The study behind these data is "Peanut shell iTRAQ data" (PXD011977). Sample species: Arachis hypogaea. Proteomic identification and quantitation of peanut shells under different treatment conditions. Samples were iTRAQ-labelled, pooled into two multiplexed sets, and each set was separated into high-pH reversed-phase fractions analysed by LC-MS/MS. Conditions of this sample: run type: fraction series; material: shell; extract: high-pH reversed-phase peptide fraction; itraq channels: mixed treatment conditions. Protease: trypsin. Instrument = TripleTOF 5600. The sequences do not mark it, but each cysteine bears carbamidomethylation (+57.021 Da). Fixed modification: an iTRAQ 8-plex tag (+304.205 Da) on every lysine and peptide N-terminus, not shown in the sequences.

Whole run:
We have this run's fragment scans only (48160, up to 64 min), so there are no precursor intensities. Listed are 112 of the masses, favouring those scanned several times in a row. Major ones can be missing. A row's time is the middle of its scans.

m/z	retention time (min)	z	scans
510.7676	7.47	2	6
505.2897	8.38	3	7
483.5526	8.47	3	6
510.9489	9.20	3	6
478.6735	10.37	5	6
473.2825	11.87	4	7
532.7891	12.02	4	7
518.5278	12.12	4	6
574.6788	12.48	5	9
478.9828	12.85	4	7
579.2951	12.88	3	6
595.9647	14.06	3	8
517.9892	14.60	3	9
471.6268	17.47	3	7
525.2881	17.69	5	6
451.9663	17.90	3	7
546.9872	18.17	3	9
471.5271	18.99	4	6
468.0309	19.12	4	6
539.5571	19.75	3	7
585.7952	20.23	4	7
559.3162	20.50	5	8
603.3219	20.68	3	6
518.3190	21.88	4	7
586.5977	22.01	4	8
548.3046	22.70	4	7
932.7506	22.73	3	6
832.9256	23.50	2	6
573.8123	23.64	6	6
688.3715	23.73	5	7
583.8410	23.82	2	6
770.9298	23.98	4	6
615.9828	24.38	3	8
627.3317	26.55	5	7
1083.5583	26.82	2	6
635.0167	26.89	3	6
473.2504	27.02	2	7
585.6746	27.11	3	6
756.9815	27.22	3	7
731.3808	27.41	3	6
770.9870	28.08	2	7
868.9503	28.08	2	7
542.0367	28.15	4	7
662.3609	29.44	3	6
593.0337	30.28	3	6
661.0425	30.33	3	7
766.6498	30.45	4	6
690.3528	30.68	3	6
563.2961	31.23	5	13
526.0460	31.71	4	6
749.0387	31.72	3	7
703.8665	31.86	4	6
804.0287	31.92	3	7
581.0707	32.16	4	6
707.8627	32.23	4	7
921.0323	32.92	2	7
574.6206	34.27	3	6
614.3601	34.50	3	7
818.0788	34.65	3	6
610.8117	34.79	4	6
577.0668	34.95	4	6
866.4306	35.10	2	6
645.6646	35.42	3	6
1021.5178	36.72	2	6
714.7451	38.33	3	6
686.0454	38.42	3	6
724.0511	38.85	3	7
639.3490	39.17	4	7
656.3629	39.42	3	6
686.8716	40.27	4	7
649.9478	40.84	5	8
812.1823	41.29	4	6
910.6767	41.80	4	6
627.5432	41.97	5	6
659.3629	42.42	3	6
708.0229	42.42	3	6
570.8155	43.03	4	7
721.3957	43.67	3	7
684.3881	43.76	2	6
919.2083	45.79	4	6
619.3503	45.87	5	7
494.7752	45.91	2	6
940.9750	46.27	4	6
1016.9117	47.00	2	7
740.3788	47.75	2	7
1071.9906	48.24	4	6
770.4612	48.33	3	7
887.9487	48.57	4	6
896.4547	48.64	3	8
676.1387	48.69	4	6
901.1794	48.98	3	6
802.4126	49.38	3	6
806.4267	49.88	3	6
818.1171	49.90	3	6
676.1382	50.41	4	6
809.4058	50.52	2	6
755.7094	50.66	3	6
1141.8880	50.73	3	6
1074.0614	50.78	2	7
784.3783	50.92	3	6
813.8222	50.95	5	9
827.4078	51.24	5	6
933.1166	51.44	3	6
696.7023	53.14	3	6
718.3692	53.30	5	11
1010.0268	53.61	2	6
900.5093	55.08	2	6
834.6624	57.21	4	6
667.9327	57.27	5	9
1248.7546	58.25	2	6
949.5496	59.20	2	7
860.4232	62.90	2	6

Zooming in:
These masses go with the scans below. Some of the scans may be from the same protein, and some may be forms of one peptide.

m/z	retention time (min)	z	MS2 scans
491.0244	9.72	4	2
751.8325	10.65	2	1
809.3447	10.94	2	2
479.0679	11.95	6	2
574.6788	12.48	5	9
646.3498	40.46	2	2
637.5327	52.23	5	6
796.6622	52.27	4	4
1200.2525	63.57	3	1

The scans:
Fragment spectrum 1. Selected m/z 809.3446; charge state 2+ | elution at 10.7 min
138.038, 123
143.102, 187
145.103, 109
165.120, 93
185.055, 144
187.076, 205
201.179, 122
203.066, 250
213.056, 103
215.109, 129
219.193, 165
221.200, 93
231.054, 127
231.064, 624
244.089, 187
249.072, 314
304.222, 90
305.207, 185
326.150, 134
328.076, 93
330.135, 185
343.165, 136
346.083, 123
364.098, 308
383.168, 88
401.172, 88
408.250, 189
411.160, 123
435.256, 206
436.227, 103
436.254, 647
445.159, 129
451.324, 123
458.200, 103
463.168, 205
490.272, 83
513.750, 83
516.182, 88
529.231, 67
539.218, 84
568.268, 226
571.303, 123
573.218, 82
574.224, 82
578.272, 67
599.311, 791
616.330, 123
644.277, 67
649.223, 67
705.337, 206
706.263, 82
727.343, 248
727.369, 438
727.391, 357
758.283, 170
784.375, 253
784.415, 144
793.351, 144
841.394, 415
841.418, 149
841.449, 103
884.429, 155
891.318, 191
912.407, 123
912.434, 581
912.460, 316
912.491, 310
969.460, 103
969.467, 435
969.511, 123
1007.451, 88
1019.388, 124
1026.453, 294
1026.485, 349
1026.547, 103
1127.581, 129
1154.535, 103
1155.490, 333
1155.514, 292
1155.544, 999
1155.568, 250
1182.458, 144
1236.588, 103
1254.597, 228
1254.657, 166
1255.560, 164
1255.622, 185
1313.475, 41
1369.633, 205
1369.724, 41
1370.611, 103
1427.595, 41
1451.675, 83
Marked peaks:
- 249.072: y2 +DD
- 364.098: y3 +D
- 463.168: y4 +V
- 649.223: y6 +GE
- 706.263: y7 +G
- 891.318: y10 +GGA
- 1019.388: y11 +Q
- 1182.458: y12 +Y
- 436.254: b1 +M
- 599.311: b2 +Y
- 727.369: b3 +Q
- 841.418: b5 +GG
- 912.460: b6 +A
- 969.467: b7 +G
- 1026.485: b8 +G
- 1155.544: b9 +E
- 1254.597: b10 +V
- 1369.633: b11 +D
- 231.064: y2-H2O
- 346.083: y3-H2O
- 445.159: y4-H2O
- 1236.588: b10-H2O
- 408.250: a1
Top hit: MYQGGAGGEVDDD
Estimated confidence: confident
Also possible: nothing close
From: Heat shock cognate 70 kDa protein (Ahy_A04g017187, A0A445DA98)

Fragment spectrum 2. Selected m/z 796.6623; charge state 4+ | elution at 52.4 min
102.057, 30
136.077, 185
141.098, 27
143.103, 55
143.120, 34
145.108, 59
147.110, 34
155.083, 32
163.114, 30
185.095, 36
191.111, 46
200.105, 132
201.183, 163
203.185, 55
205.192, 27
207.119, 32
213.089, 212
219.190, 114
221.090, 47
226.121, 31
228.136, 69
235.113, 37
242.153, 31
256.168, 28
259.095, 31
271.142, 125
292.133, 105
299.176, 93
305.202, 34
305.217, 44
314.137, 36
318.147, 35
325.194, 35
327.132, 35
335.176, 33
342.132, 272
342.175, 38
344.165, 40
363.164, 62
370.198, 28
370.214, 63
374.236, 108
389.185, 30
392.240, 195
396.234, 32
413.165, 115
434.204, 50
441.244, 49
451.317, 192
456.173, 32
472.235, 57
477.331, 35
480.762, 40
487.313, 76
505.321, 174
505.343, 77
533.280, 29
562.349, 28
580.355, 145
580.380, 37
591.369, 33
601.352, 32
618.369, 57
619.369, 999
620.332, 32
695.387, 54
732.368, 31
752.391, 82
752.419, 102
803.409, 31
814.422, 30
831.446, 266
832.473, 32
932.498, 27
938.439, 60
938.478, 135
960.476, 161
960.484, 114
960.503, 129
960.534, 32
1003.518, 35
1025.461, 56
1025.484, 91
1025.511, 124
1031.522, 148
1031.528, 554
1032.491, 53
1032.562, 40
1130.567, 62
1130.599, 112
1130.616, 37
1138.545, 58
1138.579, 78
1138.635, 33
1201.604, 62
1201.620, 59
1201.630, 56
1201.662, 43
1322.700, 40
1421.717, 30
Marked peaks:
- 451.317: y1 +K
- 580.355: y2 +E
- 695.387: y3 +D
- 752.419: y4 +G
- 938.478: y6 +GE
- 1025.511: y7 +S
- 1138.579: y8 +L
- 1322.700: y10 +AI
- 392.240: b1 +S
- 505.321: b2 +I
- 619.369: b3 +N
- 831.446: b5 +PD
- 960.503: b6 +E
- 1031.528: b7 +A
- 1130.599: b8 +V
- 1201.630: b9 +A
- 1421.717: b11 +YG
- 562.349: y2-H2O
- 752.391: y12-H2O 2+
- 487.313: b2-H2O
- 601.352: b3-H2O
- 814.422: b5-NH3
- 477.331: a2
- 591.369: a3
- 932.498: a6
- 221.090: internal YG
- 228.136: internal IN
- 327.132: internal NPD
- 363.164: internal AYGA
- 413.165: internal PDEA
- 456.173: internal NPDE
- 136.077: imm(Y)
Top hit: SINPDEAVAYGAAVQAAILSGEGDEK
Estimated confidence: confident
Also possible: nothing close
From: Heat shock cognate 70 kDa protein (Ahy_A04g017187, A0A445DA98) (or a close relative)

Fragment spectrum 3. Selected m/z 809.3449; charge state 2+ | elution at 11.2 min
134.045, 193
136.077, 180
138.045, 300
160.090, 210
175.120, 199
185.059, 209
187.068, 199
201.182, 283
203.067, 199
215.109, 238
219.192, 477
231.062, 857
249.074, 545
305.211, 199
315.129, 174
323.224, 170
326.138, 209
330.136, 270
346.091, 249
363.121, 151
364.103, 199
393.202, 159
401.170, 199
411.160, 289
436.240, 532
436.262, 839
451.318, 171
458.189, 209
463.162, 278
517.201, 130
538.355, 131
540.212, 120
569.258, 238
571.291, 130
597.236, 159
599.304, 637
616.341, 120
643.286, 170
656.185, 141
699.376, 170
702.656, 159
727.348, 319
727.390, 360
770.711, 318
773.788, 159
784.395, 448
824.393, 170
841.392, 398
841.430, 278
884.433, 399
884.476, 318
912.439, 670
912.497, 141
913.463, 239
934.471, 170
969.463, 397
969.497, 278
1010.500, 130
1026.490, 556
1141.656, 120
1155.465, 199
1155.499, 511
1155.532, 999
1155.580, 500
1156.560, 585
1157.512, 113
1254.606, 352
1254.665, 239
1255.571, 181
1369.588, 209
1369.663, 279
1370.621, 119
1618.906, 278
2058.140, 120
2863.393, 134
The same precursor as scan 1. The peaks in common include scan 1's b7, b8, b9, b10, b11, y2, y3 and y4.
Marked peaks:
- 134.045: y1 +D
- 249.074: y2 +D
- 364.103: y3 +D
- 463.162: y4 +V
- 436.262: b1 +M
- 784.395: b4 +YQG
- 841.430: b5 +G
- 912.439: b6 +A
- 969.463: b7 +G
- 1026.490: b8 +G
- 1155.532: b9 +E
- 1254.606: b10 +V
- 1369.663: b11 +D
- 231.062: y2-H2O
- 346.091: y3-H2O
- 824.393: b5-NH3
- 699.376: a3
- 315.129: internal AGGE
- 136.077: imm(Y)
- 305.211: intact tag
Top hit: MYQGGAGGEVDDD
Estimated confidence: confident
Also possible: nothing close
From: Heat shock cognate 70 kDa protein (Ahy_A04g017187, A0A445DA98)

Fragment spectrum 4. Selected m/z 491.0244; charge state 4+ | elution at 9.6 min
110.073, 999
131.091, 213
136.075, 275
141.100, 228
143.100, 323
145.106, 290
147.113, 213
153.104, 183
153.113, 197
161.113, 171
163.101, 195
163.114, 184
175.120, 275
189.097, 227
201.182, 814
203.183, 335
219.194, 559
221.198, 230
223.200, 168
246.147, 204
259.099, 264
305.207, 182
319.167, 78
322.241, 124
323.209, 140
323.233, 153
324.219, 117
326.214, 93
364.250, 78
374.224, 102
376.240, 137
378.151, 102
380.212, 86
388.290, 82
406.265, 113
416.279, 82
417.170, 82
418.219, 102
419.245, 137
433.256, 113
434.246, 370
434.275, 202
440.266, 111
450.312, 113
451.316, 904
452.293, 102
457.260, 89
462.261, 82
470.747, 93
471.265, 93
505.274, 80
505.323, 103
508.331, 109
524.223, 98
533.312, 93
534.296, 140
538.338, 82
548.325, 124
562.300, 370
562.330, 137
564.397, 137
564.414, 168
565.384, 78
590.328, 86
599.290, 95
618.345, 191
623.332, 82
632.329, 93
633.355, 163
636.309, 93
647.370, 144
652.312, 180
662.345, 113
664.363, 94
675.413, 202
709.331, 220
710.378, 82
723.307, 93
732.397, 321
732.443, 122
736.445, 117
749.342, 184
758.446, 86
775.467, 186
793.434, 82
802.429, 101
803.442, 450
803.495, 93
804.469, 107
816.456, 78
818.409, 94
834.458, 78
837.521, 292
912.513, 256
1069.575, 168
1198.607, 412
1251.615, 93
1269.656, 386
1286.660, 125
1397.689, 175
Marked peaks:
- 451.316: y1 +K
- 564.397: y2 +I
- 803.442: b5
- 1069.575: b7 +HE
- 1198.607: b8 +E
- 1269.656: b9 +A
- 1397.689: b10 +Q
- 1251.615: b9-H2O
- 406.265: a1
- 110.073: imm(H)
Top hit: EQLGAHEEAQIK
Estimated confidence: confident
Also possible: nothing close
From: MICOS complex subunit MIC60 (Ahy_A03g011917, A0A445DS28)

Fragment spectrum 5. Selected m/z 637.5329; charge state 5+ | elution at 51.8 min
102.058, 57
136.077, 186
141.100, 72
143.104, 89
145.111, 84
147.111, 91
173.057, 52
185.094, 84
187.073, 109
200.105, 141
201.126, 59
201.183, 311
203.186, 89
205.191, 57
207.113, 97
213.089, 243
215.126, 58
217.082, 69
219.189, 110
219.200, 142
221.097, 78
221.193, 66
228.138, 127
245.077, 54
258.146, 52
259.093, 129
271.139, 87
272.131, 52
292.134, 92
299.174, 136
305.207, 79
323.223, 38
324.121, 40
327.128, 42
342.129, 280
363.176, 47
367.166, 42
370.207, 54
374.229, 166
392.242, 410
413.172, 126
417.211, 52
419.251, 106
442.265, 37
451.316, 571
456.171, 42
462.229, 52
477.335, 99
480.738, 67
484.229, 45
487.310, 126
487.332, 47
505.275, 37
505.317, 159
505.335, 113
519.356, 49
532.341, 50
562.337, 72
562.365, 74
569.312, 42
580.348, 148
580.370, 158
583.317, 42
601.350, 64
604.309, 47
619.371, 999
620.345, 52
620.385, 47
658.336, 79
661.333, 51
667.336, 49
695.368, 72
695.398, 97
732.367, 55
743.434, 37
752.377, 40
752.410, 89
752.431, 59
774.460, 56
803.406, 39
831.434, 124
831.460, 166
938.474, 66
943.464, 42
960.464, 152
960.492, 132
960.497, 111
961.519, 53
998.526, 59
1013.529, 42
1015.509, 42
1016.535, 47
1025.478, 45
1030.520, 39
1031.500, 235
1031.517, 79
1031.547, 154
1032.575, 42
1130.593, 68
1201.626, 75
The same neutral mass as scan 2, in a different charge state. Recurring here: that scan's b7, b8, b9, y1, y2, y3, y4 and y6.
Marked peaks:
- 451.316: y1 +K
- 580.370: y2 +E
- 695.398: y3 +D
- 752.410: y4 +G
- 938.474: y6 +GE
- 392.242: b1 +S
- 505.335: b2 +I
- 619.371: b3 +N
- 831.460: b5 +PD
- 960.492: b6 +E
- 1031.517: b7 +A
- 1130.593: b8 +V
- 1201.626: b9 +A
- 487.310: b2-H2O
- 601.350: b3-H2O
- 943.464: b6-NH3
- 1013.529: b7-H2O
- 477.335: a2
- 258.146: internal LSG
- 271.139: internal QAA
- 324.121: internal PDE-H2O
- 327.128: internal NPD
- 342.129: internal PDE
- 370.207: internal AAVQ
- 456.171: internal NPDE
- 136.077: imm(Y)
Top hit: SINPDEAVAYGAAVQAAILSGEGDEK
Estimated confidence: confident
Also possible: nothing close
From: Heat shock cognate 70 kDa protein (Ahy_A04g017187, A0A445DA98) (or a close relative)

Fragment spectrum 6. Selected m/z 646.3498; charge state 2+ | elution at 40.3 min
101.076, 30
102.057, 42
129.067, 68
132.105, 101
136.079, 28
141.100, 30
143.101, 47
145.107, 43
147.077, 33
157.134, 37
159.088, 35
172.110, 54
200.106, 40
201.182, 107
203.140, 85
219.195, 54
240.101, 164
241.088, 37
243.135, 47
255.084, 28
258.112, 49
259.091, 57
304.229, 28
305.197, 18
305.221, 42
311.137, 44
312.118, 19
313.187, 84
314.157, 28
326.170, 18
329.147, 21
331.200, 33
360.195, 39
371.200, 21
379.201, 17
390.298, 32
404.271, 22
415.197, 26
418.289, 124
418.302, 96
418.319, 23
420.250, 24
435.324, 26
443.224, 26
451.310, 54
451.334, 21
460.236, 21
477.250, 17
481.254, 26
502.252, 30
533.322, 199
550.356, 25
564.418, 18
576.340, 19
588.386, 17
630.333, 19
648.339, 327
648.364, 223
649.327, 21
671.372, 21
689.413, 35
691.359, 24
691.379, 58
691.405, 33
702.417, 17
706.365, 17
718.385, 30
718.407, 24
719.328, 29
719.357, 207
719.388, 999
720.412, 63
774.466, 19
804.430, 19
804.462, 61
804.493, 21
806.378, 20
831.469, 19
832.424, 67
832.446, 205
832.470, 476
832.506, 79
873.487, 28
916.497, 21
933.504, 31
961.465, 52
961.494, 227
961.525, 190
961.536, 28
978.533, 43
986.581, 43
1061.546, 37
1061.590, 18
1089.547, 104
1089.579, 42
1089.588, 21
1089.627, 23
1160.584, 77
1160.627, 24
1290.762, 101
Marked peaks:
- 203.140: y2 +AI
- 331.200: y3 +Q
- 460.236: y4 +E
- 418.302: b1 +I
- 533.322: b2 +D
- 648.339: b3 +D
- 719.388: b4 +A
- 832.470: b5 +I
- 961.525: b6 +E
- 1089.579: b7 +Q
- 1160.627: b8 +A
- 313.187: y3-H2O
- 630.333: b3-H2O
- 390.298: a1
- 1061.590: a7
- 311.137: internal EQA-H2O
- 329.147: internal EQA
- 102.057: imm(E)
Top hit: IDDAIEQAI
Estimated confidence: confident
Also possible: nothing close
From: Heat shock cognate 70 kDa protein (Ahy_A04g017187, A0A445DA98)

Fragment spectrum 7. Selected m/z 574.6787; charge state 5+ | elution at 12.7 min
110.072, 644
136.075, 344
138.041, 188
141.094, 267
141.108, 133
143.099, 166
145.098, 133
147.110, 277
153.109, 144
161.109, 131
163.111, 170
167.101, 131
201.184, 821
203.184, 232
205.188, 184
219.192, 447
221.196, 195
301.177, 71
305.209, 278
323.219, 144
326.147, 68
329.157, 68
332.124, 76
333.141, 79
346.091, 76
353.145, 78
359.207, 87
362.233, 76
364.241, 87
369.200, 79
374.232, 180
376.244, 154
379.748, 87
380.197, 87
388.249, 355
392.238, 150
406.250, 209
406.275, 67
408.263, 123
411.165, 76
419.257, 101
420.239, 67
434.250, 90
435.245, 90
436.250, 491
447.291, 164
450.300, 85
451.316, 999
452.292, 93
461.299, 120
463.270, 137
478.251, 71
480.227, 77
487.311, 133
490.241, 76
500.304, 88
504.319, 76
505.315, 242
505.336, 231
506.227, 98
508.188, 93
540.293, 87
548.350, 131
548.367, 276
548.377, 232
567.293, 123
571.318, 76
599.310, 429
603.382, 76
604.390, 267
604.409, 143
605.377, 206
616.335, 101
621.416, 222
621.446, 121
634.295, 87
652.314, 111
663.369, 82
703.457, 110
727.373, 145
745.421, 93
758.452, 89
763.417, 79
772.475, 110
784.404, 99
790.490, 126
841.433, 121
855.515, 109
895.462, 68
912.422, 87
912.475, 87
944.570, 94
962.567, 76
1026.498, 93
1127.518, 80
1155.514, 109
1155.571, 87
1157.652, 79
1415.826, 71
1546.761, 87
Relative to scan 3, the neutral mass is about 1251.68 Da heavier. The peaks in common include that scan's b4, b5 and b8.
Marked peaks:
- 451.316: y1 +K
- 548.367: y2 +P
- 436.250: b1 +M
- 599.310: b2 +Y
- 727.373: b3 +Q
- 784.404: b4 +G
- 841.433: b5 +G
- 1026.498: b8 +AGG
- 1127.518: y23-NH3 2+
- 408.263: a1
- 571.318: a2
- 136.075: imm(Y)
- 305.209: intact tag
Top hit: MYQGGAGGEVDDDAPPAGGSGAGPK
Estimated confidence: fairly confident
Also possible: nothing close
From: Heat shock cognate 70 kDa protein (Ahy_A04g017187, A0A445DA98)

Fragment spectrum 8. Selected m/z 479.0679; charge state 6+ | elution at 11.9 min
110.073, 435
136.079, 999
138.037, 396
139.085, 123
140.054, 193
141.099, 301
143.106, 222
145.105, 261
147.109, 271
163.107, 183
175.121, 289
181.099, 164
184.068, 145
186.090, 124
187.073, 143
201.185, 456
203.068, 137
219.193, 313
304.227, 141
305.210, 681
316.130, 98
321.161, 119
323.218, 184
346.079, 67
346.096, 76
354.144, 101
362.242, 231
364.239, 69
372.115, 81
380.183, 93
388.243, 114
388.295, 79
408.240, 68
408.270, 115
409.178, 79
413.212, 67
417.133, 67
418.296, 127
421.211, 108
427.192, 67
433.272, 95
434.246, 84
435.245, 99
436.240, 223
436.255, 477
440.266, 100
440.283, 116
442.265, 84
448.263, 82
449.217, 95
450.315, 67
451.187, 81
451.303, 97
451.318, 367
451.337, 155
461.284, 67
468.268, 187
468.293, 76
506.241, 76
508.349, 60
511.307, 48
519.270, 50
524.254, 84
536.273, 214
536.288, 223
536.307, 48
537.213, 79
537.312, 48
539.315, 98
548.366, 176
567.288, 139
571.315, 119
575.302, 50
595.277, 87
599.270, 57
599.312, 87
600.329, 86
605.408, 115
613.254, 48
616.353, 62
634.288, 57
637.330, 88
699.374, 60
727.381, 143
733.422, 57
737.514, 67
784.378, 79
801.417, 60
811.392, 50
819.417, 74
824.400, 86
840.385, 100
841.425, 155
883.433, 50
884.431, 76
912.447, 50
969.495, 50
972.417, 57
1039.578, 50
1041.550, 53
Same neutral mass as scan 7, at another charge. Recurring here: that scan's b1, b2, b3, b5, y1 and y2.
Marked peaks:
- 451.318: y1 +K
- 548.366: y2 +P
- 600.329: y11 2+
- 436.255: b1 +M
- 599.312: b2 +Y
- 727.381: b3 +Q
- 841.425: b5 +GG
- 912.447: b6 +A
- 969.495: b7 +G
- 824.400: b5-NH3
- 571.315: a2
- 699.374: a3
- 305.210: intact tag
Top hit: MYQGGAGGEVDDDAPPAGGSGAGPK
Estimated confidence: fairly confident
Also possible: nothing close
From: Heat shock cognate 70 kDa protein (Ahy_A04g017187, A0A445DA98)

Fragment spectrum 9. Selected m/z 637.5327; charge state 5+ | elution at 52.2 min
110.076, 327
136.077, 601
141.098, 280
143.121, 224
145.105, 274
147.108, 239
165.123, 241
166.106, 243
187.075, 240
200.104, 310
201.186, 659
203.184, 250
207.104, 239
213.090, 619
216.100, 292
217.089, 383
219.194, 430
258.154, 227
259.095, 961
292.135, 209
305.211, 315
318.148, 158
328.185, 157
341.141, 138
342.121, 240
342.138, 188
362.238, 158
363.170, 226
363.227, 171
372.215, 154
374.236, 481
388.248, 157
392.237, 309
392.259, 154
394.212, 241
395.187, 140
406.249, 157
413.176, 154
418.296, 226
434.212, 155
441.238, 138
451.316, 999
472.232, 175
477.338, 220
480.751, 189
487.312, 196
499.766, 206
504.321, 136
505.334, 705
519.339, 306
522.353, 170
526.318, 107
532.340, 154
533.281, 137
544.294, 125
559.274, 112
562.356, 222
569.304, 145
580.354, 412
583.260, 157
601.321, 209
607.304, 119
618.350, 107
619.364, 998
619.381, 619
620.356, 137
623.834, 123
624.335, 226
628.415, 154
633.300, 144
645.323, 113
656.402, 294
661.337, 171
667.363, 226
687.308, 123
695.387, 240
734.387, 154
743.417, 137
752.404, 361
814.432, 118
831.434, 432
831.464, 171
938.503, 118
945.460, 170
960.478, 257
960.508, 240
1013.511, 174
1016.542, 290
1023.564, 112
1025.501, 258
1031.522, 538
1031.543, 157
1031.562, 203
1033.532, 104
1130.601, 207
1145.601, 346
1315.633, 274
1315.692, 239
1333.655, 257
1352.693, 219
Same precursor as scan 5 and at about the same time. The peaks in common include scan 5's b3, b5, b6, b7, b8, y1, y3 and y4.
Marked peaks:
- 451.316: y1 +K
- 580.354: y2 +E
- 695.387: y3 +D
- 752.404: y4 +G
- 441.238: y5 2+ +E
- 1025.501: y7 +SG
- 505.334: b2 +SI
- 619.364: b3 +N
- 831.464: b5 +PD
- 960.508: b6 +E
- 1031.522: b7 +A
- 1130.601: b8 +V
- 562.356: y2-H2O
- 734.387: y4-H2O
- 487.312: b2-H2O
- 814.432: b5-NH3
- 1013.511: b7-H2O
- 477.338: a2
- 200.104: internal GAA
- 136.077: imm(Y)
- 305.211: intact tag
Top hit: SINPDEAVAYGAAVQAAILSGEGDEK
Estimated confidence: fairly confident
Also possible: nothing close
From: Heat shock cognate 70 kDa protein (Ahy_A04g017187, A0A445DA98) (or a close relative)

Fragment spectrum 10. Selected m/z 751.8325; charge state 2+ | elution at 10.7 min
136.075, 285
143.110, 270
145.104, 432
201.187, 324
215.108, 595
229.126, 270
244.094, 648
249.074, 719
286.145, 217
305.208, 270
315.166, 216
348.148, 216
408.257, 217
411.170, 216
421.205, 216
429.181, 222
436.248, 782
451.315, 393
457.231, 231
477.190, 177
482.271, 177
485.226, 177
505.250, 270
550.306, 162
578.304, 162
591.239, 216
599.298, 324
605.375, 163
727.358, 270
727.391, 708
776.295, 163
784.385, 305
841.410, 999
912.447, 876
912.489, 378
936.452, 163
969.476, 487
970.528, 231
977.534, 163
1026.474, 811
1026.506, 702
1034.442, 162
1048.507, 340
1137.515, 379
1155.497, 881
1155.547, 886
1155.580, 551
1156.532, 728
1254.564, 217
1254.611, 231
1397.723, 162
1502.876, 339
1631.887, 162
Compared with scan 1, the neutral mass is about 115.02 Da lighter. Shared peaks include scan 1's b1, b5, b6, b7, b8, b9, b10 and y2. Moved by the same mass: scan 1's y10 to 776.295 (y9 here).
Marked peaks:
- 249.074: y2 +DD
- 477.190: y4 +EV
- 776.295: y9
- 436.248: b1 +M
- 784.385: b4 +YQG
- 841.410: b5 +G
- 912.447: b6 +A
- 969.476: b7 +G
- 1026.506: b8 +G
- 1155.547: b9 +E
- 1254.611: b10 +V
- 1137.515: b9-H2O
- 408.257: a1
- 244.094: internal GGE
- 136.075: imm(Y)
Top hit: MYQGGAGGEVDD
Estimated confidence: confident
Also possible: nothing close
From: Heat shock cognate 70 kDa protein (Ahy_A04g017187, A0A445DA98)

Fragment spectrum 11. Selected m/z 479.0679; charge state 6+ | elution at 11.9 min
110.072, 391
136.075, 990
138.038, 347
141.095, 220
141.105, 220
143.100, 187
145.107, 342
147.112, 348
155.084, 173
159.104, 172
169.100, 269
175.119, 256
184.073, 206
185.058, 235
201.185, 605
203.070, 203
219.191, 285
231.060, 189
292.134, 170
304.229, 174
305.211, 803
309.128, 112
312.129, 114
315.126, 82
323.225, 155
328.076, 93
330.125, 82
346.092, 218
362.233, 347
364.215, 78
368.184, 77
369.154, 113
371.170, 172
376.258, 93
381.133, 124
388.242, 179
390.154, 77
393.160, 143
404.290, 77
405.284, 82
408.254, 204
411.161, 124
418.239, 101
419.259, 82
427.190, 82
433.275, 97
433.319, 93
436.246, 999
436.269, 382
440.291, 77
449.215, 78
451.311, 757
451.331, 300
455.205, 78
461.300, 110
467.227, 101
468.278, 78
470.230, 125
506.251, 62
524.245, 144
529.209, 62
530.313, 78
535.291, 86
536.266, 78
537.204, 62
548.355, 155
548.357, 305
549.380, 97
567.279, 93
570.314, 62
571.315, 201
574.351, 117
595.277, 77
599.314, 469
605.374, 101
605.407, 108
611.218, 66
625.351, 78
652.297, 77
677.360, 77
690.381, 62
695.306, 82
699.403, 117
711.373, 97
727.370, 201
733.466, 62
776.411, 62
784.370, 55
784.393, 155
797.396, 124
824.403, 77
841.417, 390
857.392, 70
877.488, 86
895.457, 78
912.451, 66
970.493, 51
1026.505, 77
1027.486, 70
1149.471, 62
Same precursor as scan 8 and at about the same time. Shared peaks include scan 8's b1, b2, b3, b5, b6 and y1.
Marked peaks:
- 451.311: y1 +K
- 877.488: y7
- 436.246: b1 +M
- 599.314: b2 +Y
- 727.370: b3 +Q
- 784.393: b4 +G
- 841.417: b5 +G
- 912.451: b6 +A
- 1026.505: b8 +GG
- 824.403: b5-NH3
- 408.254: a1
- 571.315: a2
- 315.126: internal AGGE
- 330.125: internal VDD
- 427.190: internal PAGGSG
- 136.075: imm(Y)
- 305.211: intact tag
Top hit: MYQGGAGGEVDDDAPPAGGSGAGPK
Estimated confidence: fairly confident
Also possible: nothing close
From: Heat shock cognate 70 kDa protein (Ahy_A04g017187, A0A445DA98)

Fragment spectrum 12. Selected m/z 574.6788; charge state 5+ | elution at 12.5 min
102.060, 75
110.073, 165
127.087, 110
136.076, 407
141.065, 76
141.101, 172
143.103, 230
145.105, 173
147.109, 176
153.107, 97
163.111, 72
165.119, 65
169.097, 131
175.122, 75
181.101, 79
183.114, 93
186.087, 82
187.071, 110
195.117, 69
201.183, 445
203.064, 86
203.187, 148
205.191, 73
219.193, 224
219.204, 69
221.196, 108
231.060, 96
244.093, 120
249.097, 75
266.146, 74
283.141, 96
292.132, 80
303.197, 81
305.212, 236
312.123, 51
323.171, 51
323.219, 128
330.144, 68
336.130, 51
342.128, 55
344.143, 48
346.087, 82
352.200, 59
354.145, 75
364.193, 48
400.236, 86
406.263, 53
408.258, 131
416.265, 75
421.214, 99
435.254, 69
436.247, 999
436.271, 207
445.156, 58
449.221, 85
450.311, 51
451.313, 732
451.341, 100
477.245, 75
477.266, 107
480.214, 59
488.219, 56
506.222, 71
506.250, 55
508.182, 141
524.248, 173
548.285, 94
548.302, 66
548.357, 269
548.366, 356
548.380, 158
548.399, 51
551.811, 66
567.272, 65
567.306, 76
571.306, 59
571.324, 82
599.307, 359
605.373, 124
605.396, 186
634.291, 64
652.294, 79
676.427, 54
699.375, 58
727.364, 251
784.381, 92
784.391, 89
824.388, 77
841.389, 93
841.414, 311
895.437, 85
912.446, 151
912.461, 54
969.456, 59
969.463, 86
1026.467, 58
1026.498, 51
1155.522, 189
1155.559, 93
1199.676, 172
The same precursor as scan 7 and at about the same time. The peaks in common include scan 7's b1, b2, b3, b4, b5, b8, y1 and y2.
Marked peaks:
- 451.313: y1 +K
- 548.366: y2 +P
- 605.396: y3 +G
- 303.197: y3 2+
- 676.427: y4 +A
- 551.811: y10 2+
- 1199.676: y11 +P
- 436.247: b1 +M
- 599.307: b2 +Y
- 727.364: b3 +Q
- 784.391: b4 +G
- 841.414: b5 +G
- 912.461: b6 +A
- 969.463: b7 +G
- 1026.498: b8 +G
- 1155.559: b9 +E
- 824.388: b5-NH3
- 895.437: b6-NH3
- 408.258: a1
- 571.324: a2
- 699.375: a3
- 186.087: internal GGA
- 244.093: internal GGE
- 283.141: internal PAGG
- 323.171: internal PPAG
- 344.143: internal EVD
- 346.087: internal DDD
- 445.156: internal VDDD
- 136.076: imm(Y)
- 305.212: intact tag
Top hit: MYQGGAGGEVDDDAPPAGGSGAGPK
Estimated confidence: confident
Also possible: nothing close
From: Heat shock cognate 70 kDa protein (Ahy_A04g017187, A0A445DA98)

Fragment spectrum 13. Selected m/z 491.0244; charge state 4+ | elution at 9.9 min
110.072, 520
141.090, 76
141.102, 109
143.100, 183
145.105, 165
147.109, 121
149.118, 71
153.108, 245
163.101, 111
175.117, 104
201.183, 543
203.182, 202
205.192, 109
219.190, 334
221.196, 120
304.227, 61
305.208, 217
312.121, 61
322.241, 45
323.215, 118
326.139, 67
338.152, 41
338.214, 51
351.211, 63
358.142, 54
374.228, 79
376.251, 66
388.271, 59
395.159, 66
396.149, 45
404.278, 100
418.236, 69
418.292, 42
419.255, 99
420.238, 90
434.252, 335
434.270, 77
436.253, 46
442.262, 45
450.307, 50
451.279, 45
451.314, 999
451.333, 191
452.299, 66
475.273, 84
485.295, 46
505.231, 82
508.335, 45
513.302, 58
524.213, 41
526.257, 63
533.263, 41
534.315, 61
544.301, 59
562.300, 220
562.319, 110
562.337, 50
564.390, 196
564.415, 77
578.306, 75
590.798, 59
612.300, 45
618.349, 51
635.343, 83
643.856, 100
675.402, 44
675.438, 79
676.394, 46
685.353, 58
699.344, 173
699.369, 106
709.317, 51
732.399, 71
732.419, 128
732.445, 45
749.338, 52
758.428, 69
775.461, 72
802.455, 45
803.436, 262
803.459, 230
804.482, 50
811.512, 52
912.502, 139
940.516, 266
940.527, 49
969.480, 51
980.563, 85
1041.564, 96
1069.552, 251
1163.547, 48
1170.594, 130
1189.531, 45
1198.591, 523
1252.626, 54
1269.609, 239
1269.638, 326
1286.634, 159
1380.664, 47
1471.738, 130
The same precursor as scan 4 and at about the same time. Recurring here: that scan's b5, b7, b8, b9 and y1.
Marked peaks:
- 451.314: y1 +K
- 643.856: y9 2+
- 434.252: b1 +E
- 562.319: b2 +Q
- 675.402: b3 +L
- 732.419: b4 +G
- 803.459: b5 +A
- 940.516: b6 +H
- 1069.552: b7 +E
- 1198.591: b8 +E
- 1269.638: b9 +A
- 699.344: b10 2+ +Q
- 675.438: y3-NH3
- 338.214: y3-NH3 2+
- 635.343: y9-NH3 2+
- 544.301: b2-H2O
- 590.798: b8-H2O 2+
- 1252.626: b9-NH3
- 1380.664: b10-NH3
- 534.315: a2
- 775.461: a5
- 1041.564: a7
- 396.149: internal HEE
- 110.072: imm(H)
Top hit: EQLGAHEEAQIK
Estimated confidence: confident
Also possible: nothing close
From: MICOS complex subunit MIC60 (Ahy_A03g011917, A0A445DS28)

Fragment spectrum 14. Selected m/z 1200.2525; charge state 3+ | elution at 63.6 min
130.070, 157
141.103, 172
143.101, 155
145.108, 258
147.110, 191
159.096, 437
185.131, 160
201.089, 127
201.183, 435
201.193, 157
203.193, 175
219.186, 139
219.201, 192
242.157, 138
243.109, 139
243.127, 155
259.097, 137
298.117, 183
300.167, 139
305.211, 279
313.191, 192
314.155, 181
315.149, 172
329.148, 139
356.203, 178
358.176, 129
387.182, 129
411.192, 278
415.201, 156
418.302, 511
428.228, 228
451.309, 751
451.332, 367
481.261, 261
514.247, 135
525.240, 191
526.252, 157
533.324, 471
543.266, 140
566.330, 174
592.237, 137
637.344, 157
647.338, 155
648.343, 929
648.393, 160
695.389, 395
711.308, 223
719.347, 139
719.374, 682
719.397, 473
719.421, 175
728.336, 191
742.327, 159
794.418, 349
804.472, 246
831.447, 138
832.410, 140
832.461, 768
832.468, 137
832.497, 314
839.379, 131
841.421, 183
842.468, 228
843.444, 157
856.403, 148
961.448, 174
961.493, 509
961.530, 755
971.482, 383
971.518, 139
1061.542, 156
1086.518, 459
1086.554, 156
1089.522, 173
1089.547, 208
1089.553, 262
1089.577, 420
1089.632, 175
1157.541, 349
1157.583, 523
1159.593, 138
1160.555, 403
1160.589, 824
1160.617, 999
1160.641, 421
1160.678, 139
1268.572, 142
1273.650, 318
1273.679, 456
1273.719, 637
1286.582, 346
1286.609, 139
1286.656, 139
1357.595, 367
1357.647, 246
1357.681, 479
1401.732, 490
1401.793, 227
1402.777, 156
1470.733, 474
Relative to scan 6, this peptide measures about 2307.05 Da heavier. The peaks in common include scan 6's b1, b2, b3, b4, b5, b6, b7 and b8.
Marked peaks:
- 451.309: y1 +K
- 695.389: y3 +ED
- 842.468: y4 +F
- 971.482: y5 +E
- 1086.518: y6 +D
- 1157.583: y7 +A
- 1286.609: y8 +E
- 1357.647: y9 +A
- 1470.733: y10 +L
- 418.302: b1 +I
- 533.324: b2 +D
- 648.343: b3 +D
- 719.397: b4 +A
- 832.468: b5 +I
- 961.530: b6 +E
- 1089.577: b7 +Q
- 1160.617: b8 +A
- 1273.679: b9 +I
- 1401.732: b10 +Q
- 1268.572: y8-H2O
- 329.148: internal EQA
- 415.201: internal WLD
- 428.228: internal IQW
- 305.211: intact tag
Top hit: IDDAIEQAIQWLDANQLAEADEFEDK
Estimated confidence: confident
Also possible: nothing close
From: Heat shock cognate 70 kDa protein (Ahy_A04g017187, A0A445DA98)

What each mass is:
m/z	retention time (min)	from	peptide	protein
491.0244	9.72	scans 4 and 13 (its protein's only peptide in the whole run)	EQLGAHEEAQIK	MICOS complex subunit MIC60 (A0A445DS28) (rests on one peptide)
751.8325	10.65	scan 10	MYQGGAGGEVDD	Heat shock cognate 70 kDa protein (A0A445DA98)
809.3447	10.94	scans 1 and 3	MYQGGAGGEVDDD	Heat shock cognate 70 kDa protein (A0A445DA98)
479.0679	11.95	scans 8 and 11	MYQGGAGGEVDDDAPPAGGSGAGPK	Heat shock cognate 70 kDa protein (A0A445DA98)
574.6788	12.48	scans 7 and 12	MYQGGAGGEVDDDAPPAGGSGAGPK	Heat shock cognate 70 kDa protein (A0A445DA98)
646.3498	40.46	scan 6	IDDAIEQAI	Heat shock cognate 70 kDa protein (A0A445DA98)
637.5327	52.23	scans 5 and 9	SINPDEAVAYGAAVQAAILSGEGDEK	Heat shock cognate 70 kDa protein (A0A445DA98) (or a close relative)
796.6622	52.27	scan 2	SINPDEAVAYGAAVQAAILSGEGDEK	Heat shock cognate 70 kDa protein (A0A445DA98) (or a close relative)
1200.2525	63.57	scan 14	IDDAIEQAIQWLDANQLAEADEFEDK	Heat shock cognate 70 kDa protein (A0A445DA98)

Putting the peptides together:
- Scans 1, 2, 3, 5, 6, 7, 8, 9, 10, 11, 12 and 14: 6 peptides of Heat shock cognate 70 kDa protein (Ahy_A04g017187, A0A445DA98). These scans cover residues 368-393, 535-560 and 575-599 of its 604 residues. 1 of the peptides could also come from a close relative.